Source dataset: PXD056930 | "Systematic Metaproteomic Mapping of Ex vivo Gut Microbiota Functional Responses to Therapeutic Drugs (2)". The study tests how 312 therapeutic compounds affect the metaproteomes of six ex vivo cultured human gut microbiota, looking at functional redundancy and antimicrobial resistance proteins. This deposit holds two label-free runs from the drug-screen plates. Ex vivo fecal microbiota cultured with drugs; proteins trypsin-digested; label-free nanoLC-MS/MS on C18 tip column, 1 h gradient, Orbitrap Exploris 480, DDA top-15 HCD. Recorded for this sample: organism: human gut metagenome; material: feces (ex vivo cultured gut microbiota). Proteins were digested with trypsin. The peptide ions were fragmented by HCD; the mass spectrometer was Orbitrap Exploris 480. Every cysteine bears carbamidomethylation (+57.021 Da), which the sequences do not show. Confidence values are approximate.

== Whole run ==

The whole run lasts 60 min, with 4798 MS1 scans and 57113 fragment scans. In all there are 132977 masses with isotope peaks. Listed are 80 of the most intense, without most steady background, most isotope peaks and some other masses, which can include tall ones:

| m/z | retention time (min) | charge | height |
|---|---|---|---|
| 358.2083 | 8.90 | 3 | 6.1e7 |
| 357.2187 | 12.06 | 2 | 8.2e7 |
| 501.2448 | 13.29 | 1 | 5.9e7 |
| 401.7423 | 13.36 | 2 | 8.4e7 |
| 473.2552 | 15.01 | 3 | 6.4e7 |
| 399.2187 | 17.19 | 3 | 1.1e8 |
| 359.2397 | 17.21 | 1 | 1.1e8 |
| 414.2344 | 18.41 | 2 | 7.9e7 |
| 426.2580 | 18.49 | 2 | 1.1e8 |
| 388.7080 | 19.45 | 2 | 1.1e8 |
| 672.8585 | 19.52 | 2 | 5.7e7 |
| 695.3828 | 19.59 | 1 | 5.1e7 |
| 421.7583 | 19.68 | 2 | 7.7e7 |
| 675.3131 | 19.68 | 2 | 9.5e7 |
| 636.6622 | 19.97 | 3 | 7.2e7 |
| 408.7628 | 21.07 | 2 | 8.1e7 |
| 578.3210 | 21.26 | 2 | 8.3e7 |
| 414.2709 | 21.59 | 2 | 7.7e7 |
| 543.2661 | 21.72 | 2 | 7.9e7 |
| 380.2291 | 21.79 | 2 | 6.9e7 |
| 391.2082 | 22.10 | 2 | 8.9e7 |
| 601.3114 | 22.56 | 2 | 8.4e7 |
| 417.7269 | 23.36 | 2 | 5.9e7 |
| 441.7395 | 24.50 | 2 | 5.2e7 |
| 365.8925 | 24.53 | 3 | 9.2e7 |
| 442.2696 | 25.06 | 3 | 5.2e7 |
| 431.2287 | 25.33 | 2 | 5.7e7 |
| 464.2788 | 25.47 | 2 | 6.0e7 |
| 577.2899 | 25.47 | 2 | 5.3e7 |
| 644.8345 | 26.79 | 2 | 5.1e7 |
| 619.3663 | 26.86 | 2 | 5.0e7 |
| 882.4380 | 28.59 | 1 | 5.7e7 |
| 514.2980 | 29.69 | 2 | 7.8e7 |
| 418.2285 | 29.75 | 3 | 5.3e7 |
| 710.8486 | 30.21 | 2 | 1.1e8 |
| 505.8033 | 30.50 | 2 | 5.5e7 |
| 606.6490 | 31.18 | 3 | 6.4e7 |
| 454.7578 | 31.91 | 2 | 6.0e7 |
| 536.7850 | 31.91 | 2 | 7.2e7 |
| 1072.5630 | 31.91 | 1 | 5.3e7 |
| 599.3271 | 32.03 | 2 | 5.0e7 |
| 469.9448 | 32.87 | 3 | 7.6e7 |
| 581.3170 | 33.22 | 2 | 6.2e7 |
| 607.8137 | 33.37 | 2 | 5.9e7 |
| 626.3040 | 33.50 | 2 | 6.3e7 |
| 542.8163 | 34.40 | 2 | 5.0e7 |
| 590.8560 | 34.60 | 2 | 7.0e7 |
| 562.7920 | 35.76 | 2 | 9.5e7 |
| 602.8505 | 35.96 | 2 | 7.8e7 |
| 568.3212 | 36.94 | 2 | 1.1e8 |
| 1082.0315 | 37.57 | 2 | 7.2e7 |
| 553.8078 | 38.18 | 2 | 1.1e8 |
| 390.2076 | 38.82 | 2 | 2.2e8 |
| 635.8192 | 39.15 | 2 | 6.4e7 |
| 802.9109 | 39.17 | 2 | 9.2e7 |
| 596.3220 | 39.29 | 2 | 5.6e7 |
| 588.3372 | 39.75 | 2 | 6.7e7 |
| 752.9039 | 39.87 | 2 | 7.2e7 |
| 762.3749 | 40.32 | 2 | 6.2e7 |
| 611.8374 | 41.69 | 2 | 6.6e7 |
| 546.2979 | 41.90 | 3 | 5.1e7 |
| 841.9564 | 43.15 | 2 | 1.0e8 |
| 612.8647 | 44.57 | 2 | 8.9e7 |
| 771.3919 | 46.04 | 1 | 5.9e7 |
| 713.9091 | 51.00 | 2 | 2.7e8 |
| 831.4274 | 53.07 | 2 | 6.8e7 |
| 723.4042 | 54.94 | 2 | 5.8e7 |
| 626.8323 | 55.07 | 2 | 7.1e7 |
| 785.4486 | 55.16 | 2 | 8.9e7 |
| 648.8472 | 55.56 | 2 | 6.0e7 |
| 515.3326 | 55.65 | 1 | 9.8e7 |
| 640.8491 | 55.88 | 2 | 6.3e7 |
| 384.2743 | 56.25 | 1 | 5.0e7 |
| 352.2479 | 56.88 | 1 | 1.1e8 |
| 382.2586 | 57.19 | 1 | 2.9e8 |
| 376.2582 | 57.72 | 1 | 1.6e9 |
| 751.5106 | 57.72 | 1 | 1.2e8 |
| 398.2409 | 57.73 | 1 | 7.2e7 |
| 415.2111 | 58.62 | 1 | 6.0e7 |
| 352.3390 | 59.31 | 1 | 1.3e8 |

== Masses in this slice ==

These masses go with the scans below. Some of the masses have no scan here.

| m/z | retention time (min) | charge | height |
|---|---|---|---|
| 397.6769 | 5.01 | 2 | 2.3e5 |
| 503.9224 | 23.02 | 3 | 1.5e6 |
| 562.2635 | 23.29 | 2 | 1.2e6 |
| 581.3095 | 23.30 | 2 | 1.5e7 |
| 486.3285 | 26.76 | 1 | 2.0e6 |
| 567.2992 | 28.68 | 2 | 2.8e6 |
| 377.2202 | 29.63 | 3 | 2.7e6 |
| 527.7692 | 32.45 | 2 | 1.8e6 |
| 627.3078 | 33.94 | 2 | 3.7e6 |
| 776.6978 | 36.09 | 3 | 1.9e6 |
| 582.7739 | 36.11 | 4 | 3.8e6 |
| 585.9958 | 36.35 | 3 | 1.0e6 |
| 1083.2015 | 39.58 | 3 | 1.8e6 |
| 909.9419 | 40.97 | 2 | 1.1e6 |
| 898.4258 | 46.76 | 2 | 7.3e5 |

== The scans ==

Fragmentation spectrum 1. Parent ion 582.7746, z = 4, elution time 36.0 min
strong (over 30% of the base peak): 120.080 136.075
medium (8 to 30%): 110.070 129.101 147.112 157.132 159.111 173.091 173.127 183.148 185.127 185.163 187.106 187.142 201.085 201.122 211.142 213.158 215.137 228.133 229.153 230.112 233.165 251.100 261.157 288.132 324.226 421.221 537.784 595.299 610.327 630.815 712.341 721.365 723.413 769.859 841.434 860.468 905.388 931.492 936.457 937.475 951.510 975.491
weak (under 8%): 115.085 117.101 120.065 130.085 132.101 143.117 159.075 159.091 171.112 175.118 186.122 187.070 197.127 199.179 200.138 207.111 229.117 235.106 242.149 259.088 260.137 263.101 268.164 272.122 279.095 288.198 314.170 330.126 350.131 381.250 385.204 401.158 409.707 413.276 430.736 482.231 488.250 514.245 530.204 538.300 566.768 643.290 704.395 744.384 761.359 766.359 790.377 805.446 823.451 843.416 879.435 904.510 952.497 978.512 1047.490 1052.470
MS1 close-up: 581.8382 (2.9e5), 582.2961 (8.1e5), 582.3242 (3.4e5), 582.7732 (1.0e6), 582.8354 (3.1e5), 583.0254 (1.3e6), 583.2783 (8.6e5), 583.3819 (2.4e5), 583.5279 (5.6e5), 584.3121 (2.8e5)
What each peak is:
m/z 110.070: immonium H
m/z 120.080: immonium F
m/z 129.101: y1-H2O
m/z 130.085: y1-NH3
m/z 136.075: immonium Y
m/z 143.117: int(LG-CO)
m/z 147.112: y1
m/z 157.132: a2
m/z 159.075: int(AD-CO)
m/z 171.112: int(LG)
m/z 173.091: int(AE-CO)
m/z 185.127: b2
m/z 187.070: int(AD)
m/z 201.085: int(AE)
m/z 207.111: int(YA-CO)
m/z 235.106: int(YA)
m/z 251.100: int(SY)
m/z 263.101: int(FD)
m/z 272.122: int(AEA)
m/z 279.095: int(DY)
m/z 314.170: b3
m/z 330.126: int(EAE)
m/z 350.131: int(DYA)
m/z 385.204: b4
m/z 430.736: y7++
m/z 488.250: y8++
m/z 514.245: b5
m/z 537.784: y9++
m/z 595.299: y10++
m/z 610.327: y5
m/z 630.815: y11++
m/z 643.290: b6
m/z 712.341: y12++
m/z 723.413: y6
m/z 769.859: y13++
m/z 860.468: y7
m/z 905.388: b8
m/z 975.491: y8
Potential peptides: {"IAEAEEFDYADVDHLGSYRK": "high, 99%"}

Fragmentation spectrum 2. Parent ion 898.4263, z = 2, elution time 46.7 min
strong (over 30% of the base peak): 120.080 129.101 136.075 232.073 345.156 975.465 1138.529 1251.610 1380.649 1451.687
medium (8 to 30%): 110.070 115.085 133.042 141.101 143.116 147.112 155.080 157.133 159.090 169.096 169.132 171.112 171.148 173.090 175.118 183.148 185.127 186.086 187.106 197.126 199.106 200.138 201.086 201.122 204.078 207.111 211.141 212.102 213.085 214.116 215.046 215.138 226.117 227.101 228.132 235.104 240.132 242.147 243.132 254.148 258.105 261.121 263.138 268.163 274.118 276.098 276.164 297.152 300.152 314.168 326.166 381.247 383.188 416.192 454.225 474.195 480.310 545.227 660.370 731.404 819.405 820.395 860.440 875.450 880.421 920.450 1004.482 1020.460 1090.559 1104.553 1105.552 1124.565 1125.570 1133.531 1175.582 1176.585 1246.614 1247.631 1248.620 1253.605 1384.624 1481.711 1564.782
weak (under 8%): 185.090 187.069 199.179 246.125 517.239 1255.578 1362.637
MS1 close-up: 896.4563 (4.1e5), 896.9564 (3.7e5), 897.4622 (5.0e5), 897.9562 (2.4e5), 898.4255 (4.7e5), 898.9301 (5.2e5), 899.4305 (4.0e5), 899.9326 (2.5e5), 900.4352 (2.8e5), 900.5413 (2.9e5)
What each peak is:
m/z 133.042: immonium C(cam)
m/z 136.075: immonium Y
m/z 175.118: y1
m/z 204.078: a2
m/z 232.073: b2
m/z 314.168: int(IAE)
m/z 345.156: b3
m/z 416.192: b4
m/z 474.195: int(CIAE)
m/z 731.404: y7
m/z 860.440: y8
m/z 975.465: y9
m/z 1138.529: y10
m/z 1251.610: y11
m/z 1362.637: y12-H2O
m/z 1380.649: y12
m/z 1451.687: y13
m/z 1564.782: y14
Potential peptides: {"ACIAEIYDEATAEAIR": "high, 99%"}

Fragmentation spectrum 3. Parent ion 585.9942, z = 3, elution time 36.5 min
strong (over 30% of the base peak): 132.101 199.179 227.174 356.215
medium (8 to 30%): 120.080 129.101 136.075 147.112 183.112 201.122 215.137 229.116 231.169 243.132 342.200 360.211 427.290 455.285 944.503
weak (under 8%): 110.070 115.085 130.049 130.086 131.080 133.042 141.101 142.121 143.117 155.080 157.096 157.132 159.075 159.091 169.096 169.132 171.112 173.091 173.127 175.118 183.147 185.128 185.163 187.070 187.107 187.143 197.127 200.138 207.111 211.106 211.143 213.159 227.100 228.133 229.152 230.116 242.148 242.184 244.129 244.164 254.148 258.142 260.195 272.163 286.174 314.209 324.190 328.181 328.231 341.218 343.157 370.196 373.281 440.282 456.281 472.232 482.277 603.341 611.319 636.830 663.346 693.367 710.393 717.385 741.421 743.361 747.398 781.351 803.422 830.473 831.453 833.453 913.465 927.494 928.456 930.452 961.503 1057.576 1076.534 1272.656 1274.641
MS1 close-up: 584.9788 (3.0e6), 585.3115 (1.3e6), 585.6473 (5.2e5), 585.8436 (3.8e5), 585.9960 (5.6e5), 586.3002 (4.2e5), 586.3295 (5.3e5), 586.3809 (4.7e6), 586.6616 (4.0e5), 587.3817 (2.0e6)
What each peak is:
m/z 129.101: y1-H2O
m/z 130.086: y1-NH3
m/z 147.112: y1
m/z 187.143: a2
m/z 197.127: b2-H2O
m/z 215.137: b2
m/z 244.164: a3
m/z 254.148: b3-H2O
m/z 272.163: b3
m/z 636.830: y11++
m/z 663.346: y5
m/z 693.367: y12++
m/z 833.453: y7
m/z 961.503: y8
m/z 1076.534: y9
m/z 1272.656: y11
Potential peptides: {"ITGVIPVDQAVEQMKK": "fairly high, 90%"}

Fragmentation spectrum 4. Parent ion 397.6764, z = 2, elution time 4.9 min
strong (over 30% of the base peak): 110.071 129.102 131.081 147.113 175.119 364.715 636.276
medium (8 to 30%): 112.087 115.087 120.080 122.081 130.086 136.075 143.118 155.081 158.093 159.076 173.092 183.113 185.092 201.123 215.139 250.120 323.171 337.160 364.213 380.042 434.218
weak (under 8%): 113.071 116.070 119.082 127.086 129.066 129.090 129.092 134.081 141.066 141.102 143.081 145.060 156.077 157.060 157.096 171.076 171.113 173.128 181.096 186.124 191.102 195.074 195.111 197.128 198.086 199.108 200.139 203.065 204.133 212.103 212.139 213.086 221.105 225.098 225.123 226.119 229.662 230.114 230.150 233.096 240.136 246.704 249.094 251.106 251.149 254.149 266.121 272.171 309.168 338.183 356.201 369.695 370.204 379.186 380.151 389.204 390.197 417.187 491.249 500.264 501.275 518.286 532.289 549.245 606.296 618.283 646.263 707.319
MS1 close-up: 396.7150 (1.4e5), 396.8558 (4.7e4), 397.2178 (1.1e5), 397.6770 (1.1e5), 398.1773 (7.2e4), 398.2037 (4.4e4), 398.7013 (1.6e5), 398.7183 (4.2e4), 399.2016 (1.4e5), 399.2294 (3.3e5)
What each peak is:
m/z 112.087: immonium R-NH3
m/z 131.081: a2
m/z 141.066: b2-H2O
m/z 158.093: y1-NH3
m/z 159.076: b2
m/z 175.119: y1
m/z 266.121: y4-H2O++
m/z 417.187: y3-NH3
m/z 434.218: y3
m/z 549.245: y4
m/z 636.276: y5
m/z 707.319: y6
Potential peptides: {"SASDQMR": "fairly high, 95%"}

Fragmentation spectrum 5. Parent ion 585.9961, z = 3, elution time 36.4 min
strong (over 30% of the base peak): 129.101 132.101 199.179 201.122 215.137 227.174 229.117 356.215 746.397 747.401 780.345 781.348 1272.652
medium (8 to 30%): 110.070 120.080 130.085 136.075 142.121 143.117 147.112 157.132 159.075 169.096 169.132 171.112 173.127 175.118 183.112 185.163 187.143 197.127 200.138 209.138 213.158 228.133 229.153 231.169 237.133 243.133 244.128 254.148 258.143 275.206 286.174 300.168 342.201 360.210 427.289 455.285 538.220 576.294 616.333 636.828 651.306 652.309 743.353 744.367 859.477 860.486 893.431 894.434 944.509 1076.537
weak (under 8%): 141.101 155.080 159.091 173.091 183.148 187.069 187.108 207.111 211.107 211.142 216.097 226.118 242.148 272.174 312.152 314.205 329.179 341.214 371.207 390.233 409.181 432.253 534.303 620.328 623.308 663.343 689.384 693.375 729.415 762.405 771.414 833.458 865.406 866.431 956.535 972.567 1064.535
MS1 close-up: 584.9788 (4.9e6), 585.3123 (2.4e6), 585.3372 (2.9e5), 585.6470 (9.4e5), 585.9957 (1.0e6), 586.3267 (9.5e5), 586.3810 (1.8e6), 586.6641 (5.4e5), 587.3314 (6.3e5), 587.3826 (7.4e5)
Same precursor as scan 3 and at about the same time. Shared peaks include scan 3's b2, y1, y5, y9, y11, y11++ and y12++.
What each peak is:
m/z 129.101: y1-H2O
m/z 130.085: y1-NH3
m/z 147.112: y1
m/z 187.143: a2
m/z 197.127: b2-H2O
m/z 215.137: b2
m/z 254.148: b3-H2O
m/z 275.206: y2
m/z 534.303: y4
m/z 636.828: y11++
m/z 663.343: y5
m/z 693.375: y12++
m/z 762.405: y6
m/z 771.414: y14++
m/z 1076.537: y9
m/z 1272.652: y11
Potential peptides: {"ITGVIPVDQAVEQMKK": "high, 99%"}

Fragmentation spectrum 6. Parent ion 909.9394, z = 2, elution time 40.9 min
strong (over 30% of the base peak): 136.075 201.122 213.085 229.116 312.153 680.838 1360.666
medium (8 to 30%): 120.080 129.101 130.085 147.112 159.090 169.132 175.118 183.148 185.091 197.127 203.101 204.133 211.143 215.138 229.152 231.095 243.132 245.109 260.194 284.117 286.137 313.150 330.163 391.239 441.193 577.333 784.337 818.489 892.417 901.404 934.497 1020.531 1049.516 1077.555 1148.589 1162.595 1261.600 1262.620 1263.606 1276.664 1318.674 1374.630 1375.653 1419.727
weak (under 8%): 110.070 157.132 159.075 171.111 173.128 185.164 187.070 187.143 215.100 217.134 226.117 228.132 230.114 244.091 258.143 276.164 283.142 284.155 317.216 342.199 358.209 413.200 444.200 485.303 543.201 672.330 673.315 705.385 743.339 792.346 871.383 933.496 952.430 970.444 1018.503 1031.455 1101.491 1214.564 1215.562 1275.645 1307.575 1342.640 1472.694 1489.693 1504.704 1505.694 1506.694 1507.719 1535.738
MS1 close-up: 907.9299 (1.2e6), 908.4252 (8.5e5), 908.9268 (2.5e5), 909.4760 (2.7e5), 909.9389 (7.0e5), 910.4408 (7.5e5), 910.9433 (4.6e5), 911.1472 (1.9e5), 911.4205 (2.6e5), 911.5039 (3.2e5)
What each peak is:
m/z 129.101: y1-H2O
m/z 130.085: y1-NH3
m/z 147.112: y1
m/z 159.075: int(DA-CO)
m/z 171.111: int(AV)
m/z 185.091: int(PD-CO)
m/z 187.070: int(DA)
m/z 187.143: int(LT-CO)
m/z 197.127: int(LT-H2O)
m/z 201.122: a2
m/z 203.101: int(TE-CO)
m/z 213.085: int(PD)
m/z 215.138: int(LT)
m/z 229.116: b2
m/z 231.095: int(TE)
m/z 244.091: int(DAG)
m/z 260.194: y2
m/z 312.153: b3-H2O
m/z 330.163: b3
m/z 441.193: b4-H2O
m/z 543.201: int(PDAGSD)
m/z 577.333: y5
m/z 672.330: y13-NH3++
m/z 680.838: y13++
m/z 705.385: y6
m/z 933.496: y8
m/z 1020.531: y9
m/z 1077.555: y10
m/z 1148.589: y11
m/z 1263.606: y12
m/z 1342.640: y13-H2O
m/z 1360.666: y13
m/z 1472.694: y14-NH3
m/z 1489.693: y14
Potential peptides: {"DLTEPDAGSDLQAVM[Oxidation]LK": "high, 99%"}

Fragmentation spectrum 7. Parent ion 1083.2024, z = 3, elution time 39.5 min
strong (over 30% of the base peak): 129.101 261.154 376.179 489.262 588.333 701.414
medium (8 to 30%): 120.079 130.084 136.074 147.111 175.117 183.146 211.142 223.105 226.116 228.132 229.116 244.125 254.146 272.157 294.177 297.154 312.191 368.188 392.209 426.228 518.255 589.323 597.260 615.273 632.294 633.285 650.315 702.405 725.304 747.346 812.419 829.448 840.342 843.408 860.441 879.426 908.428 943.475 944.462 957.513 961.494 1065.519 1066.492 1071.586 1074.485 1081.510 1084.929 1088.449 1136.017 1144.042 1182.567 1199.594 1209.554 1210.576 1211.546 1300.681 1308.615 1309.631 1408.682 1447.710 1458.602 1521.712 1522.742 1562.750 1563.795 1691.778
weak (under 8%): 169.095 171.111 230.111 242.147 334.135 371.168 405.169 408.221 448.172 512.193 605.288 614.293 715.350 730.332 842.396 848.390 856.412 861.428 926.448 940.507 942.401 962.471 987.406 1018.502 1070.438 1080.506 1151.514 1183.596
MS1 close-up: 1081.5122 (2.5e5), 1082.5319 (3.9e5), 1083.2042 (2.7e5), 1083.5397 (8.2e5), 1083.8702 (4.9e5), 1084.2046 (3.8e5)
What each peak is:
m/z 120.079: immonium F
m/z 129.101: y1-H2O
m/z 130.084: y1-NH3
m/z 136.074: immonium Y
m/z 147.111: y1
m/z 169.095: int(PA)
m/z 183.146: int(PI-CO)
m/z 211.142: int(PI)
m/z 229.116: int(LD)
m/z 230.111: int(TQ)
m/z 242.147: int(QL)
m/z 244.125: y2-NH3
m/z 254.146: b3-H2O
m/z 261.154: y2
m/z 272.157: b3
m/z 294.177: int(PIT-H2O)
m/z 297.154: int(PAQ)
m/z 312.191: int(PIT)
m/z 368.188: int(PAQA)
m/z 371.168: int(QNQ)
m/z 376.179: y3
m/z 426.228: int(TNPI)
m/z 489.262: y4
m/z 518.255: b5-H2O
m/z 588.333: y5
m/z 597.260: int(PAQAND)
m/z 632.294: b6-H2O
m/z 633.285: b6-NH3
m/z 650.315: b6
m/z 701.414: y6
m/z 730.332: b7-NH3
m/z 843.408: b8-NH3
m/z 860.441: b8
m/z 940.507: y8-NH3
m/z 943.475: b9-H2O
m/z 944.462: b9-NH3
m/z 957.513: y8
m/z 961.494: b9
m/z 1071.586: y9
m/z 1144.042: y20++
m/z 1300.681: y11
m/z 1562.750: y13
Potential peptides: {"LASYTNPITPAQANDQDFTQNQQLVLDNK": "fairly high, 90%"}

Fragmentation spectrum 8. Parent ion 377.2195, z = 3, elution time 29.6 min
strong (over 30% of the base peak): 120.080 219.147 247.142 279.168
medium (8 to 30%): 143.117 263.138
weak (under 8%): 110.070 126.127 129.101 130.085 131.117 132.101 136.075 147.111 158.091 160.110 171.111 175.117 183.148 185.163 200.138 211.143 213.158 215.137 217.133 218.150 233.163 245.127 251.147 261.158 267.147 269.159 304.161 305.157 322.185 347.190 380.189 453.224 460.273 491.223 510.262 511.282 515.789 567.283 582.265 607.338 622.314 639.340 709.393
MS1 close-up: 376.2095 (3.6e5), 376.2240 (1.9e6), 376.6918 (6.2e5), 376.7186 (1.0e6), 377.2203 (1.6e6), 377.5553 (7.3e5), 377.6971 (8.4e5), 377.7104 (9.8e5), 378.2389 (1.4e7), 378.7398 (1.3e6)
What each peak is:
m/z 120.080: immonium F
m/z 158.091: y1-NH3
m/z 175.117: y1
m/z 185.163: a2
m/z 213.158: b2
m/z 305.157: y2-NH3
m/z 322.185: y2
m/z 515.789: y8++
Potential peptides: {"VLRPNLDFR": "very low, 25%"}

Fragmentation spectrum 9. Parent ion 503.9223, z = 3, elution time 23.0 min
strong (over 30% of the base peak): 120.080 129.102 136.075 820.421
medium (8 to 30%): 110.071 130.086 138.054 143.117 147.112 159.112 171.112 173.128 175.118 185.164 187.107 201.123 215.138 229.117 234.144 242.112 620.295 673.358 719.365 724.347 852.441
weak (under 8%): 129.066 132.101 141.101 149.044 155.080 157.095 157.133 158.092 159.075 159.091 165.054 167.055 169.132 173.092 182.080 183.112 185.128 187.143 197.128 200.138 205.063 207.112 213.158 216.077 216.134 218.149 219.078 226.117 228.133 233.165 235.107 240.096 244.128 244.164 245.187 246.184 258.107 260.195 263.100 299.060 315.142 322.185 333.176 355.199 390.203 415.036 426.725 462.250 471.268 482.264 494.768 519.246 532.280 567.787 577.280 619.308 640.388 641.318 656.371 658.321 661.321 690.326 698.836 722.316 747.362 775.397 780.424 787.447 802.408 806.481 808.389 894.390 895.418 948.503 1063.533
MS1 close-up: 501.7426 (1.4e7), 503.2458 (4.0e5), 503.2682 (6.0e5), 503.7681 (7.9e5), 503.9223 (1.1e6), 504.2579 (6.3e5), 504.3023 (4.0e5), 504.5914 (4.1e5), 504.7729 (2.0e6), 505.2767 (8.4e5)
What each peak is:
m/z 120.080: immonium F
m/z 129.102: y1-H2O
m/z 130.086: y1-NH3
m/z 147.112: y1
m/z 200.138: y2-H2O
m/z 201.123: a2
m/z 218.149: y2
m/z 229.117: b2
m/z 532.280: y10++
m/z 567.787: y11++
m/z 641.318: y12++
m/z 690.326: y13-NH3++
m/z 698.836: y13++
m/z 948.503: y9
m/z 1063.533: y10
Potential peptides: {"LDFADGTLTMNLAK": "low, 60%"}
Probably mixed in: GVKFDLDSK, charge 2, m/z 504.77; its peaks: b2 157.095, y2 234.144, y4 462.250, y5 577.280, y6 724.347, b7 775.397, y7 852.441

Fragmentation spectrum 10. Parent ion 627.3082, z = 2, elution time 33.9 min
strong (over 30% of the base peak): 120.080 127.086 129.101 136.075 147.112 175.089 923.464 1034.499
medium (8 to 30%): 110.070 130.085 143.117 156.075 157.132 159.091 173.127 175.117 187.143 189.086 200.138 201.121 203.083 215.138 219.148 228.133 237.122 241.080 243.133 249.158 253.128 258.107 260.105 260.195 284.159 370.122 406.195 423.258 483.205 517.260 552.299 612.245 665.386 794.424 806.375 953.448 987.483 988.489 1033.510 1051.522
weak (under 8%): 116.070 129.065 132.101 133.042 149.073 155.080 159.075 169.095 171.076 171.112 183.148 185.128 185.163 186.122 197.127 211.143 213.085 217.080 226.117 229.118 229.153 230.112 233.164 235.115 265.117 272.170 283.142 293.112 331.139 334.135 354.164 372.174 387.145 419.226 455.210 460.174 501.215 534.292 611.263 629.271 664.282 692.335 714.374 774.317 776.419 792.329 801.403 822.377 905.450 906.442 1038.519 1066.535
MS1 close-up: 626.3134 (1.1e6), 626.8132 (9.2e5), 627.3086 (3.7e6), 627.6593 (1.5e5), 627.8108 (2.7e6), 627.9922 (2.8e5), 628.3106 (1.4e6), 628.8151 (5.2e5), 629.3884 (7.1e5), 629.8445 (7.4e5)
What each peak is:
m/z 129.101: y1-H2O
m/z 130.085: y1-NH3
m/z 136.075: immonium Y
m/z 147.112: y1
m/z 175.089: a2
m/z 203.083: b2
m/z 260.195: y2
m/z 331.139: b3
m/z 354.164: int(EEL-H2O)
m/z 372.174: int(EEL)
m/z 387.145: int(QEE)
m/z 406.195: int(LEY)
m/z 423.258: y3
m/z 501.215: int(EELE)
m/z 517.260: y8-H2O++
m/z 534.292: y4-H2O
m/z 552.299: y4
m/z 665.386: y5
m/z 776.419: y6-H2O
m/z 794.424: y6
m/z 905.450: y7-H2O
m/z 906.442: y7-NH3
m/z 923.464: y7
m/z 1033.510: y8-H2O
m/z 1034.499: y8-NH3
m/z 1051.522: y8
Potential peptides: {"AMQEELEYLK": "high, 99%"}

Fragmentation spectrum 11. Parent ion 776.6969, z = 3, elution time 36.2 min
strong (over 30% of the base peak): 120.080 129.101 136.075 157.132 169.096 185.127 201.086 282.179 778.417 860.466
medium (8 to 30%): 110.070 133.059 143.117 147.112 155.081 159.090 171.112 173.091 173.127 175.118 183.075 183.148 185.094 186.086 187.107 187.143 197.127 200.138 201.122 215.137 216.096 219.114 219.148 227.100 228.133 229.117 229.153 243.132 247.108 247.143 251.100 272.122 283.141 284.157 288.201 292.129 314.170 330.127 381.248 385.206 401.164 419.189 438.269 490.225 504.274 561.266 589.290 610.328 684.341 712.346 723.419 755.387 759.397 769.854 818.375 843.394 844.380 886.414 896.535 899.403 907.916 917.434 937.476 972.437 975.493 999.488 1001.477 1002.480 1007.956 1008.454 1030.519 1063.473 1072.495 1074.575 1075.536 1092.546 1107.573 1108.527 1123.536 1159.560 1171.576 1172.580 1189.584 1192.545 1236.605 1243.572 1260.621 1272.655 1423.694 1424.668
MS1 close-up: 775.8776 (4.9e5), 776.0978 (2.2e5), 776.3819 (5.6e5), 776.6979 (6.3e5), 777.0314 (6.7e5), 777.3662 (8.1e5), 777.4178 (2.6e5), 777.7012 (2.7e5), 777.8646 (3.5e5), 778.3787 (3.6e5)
Same neutral mass as scan 1, at another charge and at about the same time. Recurring here: that scan's b4, y1, y5, y6, y7, y8, y12++ and y13++.
What each peak is:
m/z 110.070: immonium H
m/z 120.080: immonium F
m/z 129.101: y1-H2O
m/z 136.075: immonium Y
m/z 147.112: y1
m/z 157.132: a2
m/z 185.127: b2
m/z 272.122: int(AEA)
m/z 314.170: b3
m/z 330.127: int(EAE)
m/z 385.206: b4
m/z 401.164: int(AEAE)
m/z 610.328: y5
m/z 712.346: y12++
m/z 723.419: y6
m/z 769.854: y13++
m/z 843.394: y14++
m/z 860.466: y7
m/z 899.403: y15-NH3++
m/z 907.916: y15++
m/z 972.437: y16++
m/z 975.493: y8
m/z 1007.956: y17++
m/z 1008.454: y17++ isotope
m/z 1063.473: y18-H2O++
m/z 1074.575: y9
m/z 1171.576: y10-H2O
m/z 1172.580: y10-NH3
m/z 1189.584: y10
m/z 1260.621: y11
m/z 1423.694: y12
Potential peptides: {"IAEAEEFDYADVDHLGSYRK": "high, 99%"}

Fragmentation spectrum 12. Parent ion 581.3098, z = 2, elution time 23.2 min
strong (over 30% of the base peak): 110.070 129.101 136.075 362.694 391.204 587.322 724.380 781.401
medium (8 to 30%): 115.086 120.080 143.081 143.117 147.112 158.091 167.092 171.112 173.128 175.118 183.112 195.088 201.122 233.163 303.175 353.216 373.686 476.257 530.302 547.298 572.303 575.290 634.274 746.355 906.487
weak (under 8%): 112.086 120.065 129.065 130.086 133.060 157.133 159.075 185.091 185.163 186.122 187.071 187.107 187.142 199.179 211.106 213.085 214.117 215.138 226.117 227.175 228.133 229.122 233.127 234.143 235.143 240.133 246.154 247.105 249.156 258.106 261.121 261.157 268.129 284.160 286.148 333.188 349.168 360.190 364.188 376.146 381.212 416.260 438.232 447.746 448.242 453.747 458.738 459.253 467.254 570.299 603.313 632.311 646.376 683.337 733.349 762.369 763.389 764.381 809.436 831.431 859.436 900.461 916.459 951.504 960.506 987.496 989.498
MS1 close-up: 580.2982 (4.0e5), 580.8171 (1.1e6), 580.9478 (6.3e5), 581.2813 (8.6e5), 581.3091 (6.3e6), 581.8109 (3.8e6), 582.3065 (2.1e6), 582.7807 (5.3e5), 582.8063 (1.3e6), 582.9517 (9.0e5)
What each peak is:
m/z 110.070: immonium H
m/z 112.086: immonium R-NH3
m/z 129.065: int(GA)
m/z 143.117: int(GL-CO)
m/z 158.091: y1-NH3
m/z 167.092: int(GH-CO)
m/z 171.112: int(GL)
m/z 175.118: y1
m/z 183.112: a2
m/z 195.088: int(GH)
m/z 211.106: b2
m/z 228.133: int(NL)
m/z 240.133: a3
m/z 246.154: y2
m/z 268.129: b3
m/z 286.148: y3-NH3
m/z 303.175: y3
m/z 353.216: a4
m/z 362.694: y7++
m/z 364.188: b4-NH3
m/z 381.212: b4
m/z 391.204: y8++
m/z 416.260: y4
m/z 438.232: b5
m/z 447.746: y9++
m/z 476.257: y10++
m/z 530.302: y5
m/z 547.298: a6
m/z 570.299: y6-NH3
m/z 572.303: parent-H2O++
m/z 575.290: b6
m/z 587.322: y6
m/z 632.311: b7
m/z 724.380: y7
m/z 746.355: b8
m/z 764.381: y8-NH3
m/z 781.401: y8
m/z 859.436: b9
m/z 916.459: b10
m/z 951.504: y10
m/z 987.496: b11
Potential peptides: {"[Gln->pyro-Glu]-QVGLGHGNLGAR": "high, 99%"}

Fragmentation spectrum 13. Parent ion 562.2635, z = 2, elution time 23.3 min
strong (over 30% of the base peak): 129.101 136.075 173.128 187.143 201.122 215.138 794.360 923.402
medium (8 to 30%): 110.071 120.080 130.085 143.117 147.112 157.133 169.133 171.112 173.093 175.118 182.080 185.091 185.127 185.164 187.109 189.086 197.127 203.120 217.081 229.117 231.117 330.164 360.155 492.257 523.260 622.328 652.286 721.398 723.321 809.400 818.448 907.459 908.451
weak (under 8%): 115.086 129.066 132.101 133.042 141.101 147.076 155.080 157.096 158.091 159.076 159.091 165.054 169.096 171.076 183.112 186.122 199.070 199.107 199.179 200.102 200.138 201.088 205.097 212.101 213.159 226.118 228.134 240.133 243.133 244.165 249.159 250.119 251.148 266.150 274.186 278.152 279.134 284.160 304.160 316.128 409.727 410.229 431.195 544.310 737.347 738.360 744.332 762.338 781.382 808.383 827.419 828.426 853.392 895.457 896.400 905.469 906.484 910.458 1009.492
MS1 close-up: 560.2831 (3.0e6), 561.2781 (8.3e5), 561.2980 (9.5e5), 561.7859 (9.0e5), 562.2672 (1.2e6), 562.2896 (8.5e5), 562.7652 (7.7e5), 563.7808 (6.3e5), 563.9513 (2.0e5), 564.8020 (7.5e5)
What each peak is:
m/z 133.042: immonium C(cam)
m/z 158.091: y1-NH3
m/z 173.128: a2
m/z 175.118: y1
m/z 183.112: b2-H2O
m/z 201.122: b2
m/z 274.186: y2
m/z 330.164: b3
m/z 492.257: y4
m/z 652.286: y5
m/z 723.321: y6
m/z 794.360: y7
m/z 923.402: y8
Potential peptides: {"SLEAACSMVR": "high, 99%"}

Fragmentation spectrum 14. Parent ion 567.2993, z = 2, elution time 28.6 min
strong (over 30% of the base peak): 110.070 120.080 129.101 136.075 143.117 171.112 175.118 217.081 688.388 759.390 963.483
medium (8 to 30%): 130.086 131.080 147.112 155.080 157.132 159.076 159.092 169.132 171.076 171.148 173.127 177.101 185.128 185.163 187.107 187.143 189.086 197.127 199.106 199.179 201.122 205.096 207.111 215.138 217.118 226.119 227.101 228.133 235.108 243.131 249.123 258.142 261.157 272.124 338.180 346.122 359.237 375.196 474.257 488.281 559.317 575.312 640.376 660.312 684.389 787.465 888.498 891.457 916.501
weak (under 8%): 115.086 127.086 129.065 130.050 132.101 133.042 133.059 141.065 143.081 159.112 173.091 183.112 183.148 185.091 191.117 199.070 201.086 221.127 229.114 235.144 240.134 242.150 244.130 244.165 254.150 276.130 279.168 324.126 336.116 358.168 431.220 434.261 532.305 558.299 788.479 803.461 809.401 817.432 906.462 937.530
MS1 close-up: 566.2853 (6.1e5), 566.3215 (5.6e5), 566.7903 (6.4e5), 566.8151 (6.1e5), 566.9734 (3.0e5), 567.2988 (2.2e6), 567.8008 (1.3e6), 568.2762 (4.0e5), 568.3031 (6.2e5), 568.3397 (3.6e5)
What each peak is:
m/z 120.080: immonium F
m/z 129.101: y1-H2O
m/z 130.086: y1-NH3
m/z 143.117: a2
m/z 147.112: y1
m/z 171.112: b2
m/z 228.133: b3
m/z 244.130: y2-NH3
m/z 261.157: y2
m/z 272.124: int(AEA)
m/z 276.130: int(GFA)
m/z 358.168: y3-NH3
m/z 375.196: b4
m/z 488.281: y4
m/z 558.299: parent-H2O++
m/z 559.317: y5
m/z 759.390: b8
m/z 906.462: y8
m/z 963.483: y9
Potential peptides: {"AVGFAEALNNK": "high, 99%"}

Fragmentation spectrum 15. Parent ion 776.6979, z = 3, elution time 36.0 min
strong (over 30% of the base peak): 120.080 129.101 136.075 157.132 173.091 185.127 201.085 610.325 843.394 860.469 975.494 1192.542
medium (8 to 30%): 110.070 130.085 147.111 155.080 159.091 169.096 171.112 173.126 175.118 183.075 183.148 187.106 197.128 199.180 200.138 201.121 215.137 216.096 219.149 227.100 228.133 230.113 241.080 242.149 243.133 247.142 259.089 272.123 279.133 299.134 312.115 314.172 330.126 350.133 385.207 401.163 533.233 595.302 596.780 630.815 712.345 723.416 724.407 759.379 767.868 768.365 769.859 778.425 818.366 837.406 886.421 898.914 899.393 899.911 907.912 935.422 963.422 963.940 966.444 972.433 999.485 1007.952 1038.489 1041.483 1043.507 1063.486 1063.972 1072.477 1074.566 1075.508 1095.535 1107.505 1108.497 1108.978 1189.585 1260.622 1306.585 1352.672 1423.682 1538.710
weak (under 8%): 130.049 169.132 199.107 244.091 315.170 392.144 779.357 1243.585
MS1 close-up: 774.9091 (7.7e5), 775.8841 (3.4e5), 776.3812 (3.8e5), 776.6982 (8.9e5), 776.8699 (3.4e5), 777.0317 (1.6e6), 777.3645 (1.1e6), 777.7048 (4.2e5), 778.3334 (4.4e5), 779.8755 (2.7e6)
Same neutral mass as scan 1, in a different charge state and at about the same time. The peaks in common include scan 1's y5, y6, y7, y8, y10++, y11++, y12++ and y13++.
What each peak is:
m/z 110.070: immonium H
m/z 120.080: immonium F
m/z 129.101: y1-H2O
m/z 130.085: y1-NH3
m/z 136.075: immonium Y
m/z 147.111: y1
m/z 157.132: a2
m/z 171.112: int(LG)
m/z 173.091: int(AE-CO)
m/z 183.075: int(AE-H2O)
m/z 185.127: b2
m/z 201.085: int(AE)
m/z 241.080: int(EE-H2O)
m/z 259.089: int(EE)
m/z 272.123: int(AEA)
m/z 312.115: int(EAE-H2O)
m/z 314.172: b3
m/z 330.126: int(EAE)
m/z 350.133: int(DYA)
m/z 385.207: b4
m/z 392.144: int(EFD)
m/z 401.163: int(AEAE)
m/z 595.302: y10++
m/z 610.325: y5
m/z 630.815: y11++
m/z 712.345: y12++
m/z 723.416: y6
m/z 769.859: y13++
m/z 843.394: y14++
m/z 860.469: y7
m/z 898.914: y15-H2O++
m/z 899.393: y15-NH3++
m/z 907.912: y15++
m/z 963.422: y16-H2O++
m/z 972.433: y16++
m/z 975.494: y8
m/z 1007.952: y17++
m/z 1072.477: y18++
m/z 1074.566: y9
m/z 1189.585: y10
m/z 1243.585: y11-NH3
m/z 1260.622: y11
m/z 1423.682: y12
m/z 1538.710: y13
Potential peptides: {"IAEAEEFDYADVDHLGSYRK": "high, 99%"}

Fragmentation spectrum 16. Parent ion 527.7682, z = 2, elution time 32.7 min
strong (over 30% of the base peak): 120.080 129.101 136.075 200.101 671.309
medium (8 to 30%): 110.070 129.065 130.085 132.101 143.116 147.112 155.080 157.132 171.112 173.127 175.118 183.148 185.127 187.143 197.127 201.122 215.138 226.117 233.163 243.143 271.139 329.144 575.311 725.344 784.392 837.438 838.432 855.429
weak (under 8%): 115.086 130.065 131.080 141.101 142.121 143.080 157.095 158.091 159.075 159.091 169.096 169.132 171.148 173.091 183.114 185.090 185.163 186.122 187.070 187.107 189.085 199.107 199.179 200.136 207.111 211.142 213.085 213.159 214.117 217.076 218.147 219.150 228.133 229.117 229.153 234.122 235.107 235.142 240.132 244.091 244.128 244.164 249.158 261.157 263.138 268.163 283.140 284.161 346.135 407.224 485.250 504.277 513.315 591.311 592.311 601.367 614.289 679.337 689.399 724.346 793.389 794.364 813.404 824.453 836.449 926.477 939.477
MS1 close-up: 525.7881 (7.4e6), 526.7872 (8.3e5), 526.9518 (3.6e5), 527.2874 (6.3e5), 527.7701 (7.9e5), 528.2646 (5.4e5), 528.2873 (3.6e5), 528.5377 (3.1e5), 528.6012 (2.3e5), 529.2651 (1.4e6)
What each peak is:
m/z 120.080: immonium F
m/z 129.065: b2
m/z 136.075: immonium Y
m/z 158.091: y1-NH3
m/z 175.118: y1
m/z 200.101: b3
m/z 243.143: a4
m/z 271.139: b4
m/z 485.250: y3
m/z 614.289: y4
m/z 671.309: y5
m/z 784.392: y6
m/z 855.429: y7
Potential peptides: {"AGAAIGEYFR": "high, 99%"}

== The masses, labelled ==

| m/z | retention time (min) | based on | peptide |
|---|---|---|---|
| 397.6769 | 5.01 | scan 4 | SASDQMR |
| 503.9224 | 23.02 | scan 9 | LDFADGTLTMNLAK (uncertain) |
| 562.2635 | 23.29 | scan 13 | SLEAACSMVR |
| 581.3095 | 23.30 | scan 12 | [Gln->pyro-Glu]-QVGLGHGNLGAR |
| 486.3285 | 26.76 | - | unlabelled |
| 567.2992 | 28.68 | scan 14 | AVGFAEALNNK |
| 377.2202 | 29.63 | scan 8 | VLRPNLDFR (only a guess) |
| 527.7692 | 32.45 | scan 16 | AGAAIGEYFR |
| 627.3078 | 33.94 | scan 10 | AMQEELEYLK |
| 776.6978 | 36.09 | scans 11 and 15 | IAEAEEFDYADVDHLGSYRK |
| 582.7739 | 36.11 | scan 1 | IAEAEEFDYADVDHLGSYRK |
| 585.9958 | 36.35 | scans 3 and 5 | ITGVIPVDQAVEQMKK |
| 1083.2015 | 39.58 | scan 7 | LASYTNPITPAQANDQDFTQNQQLVLDNK |
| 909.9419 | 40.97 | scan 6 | DLTEPDAGSDLQAVM[Oxidation]LK |
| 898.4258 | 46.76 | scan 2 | ACIAEIYDEATAEAIR |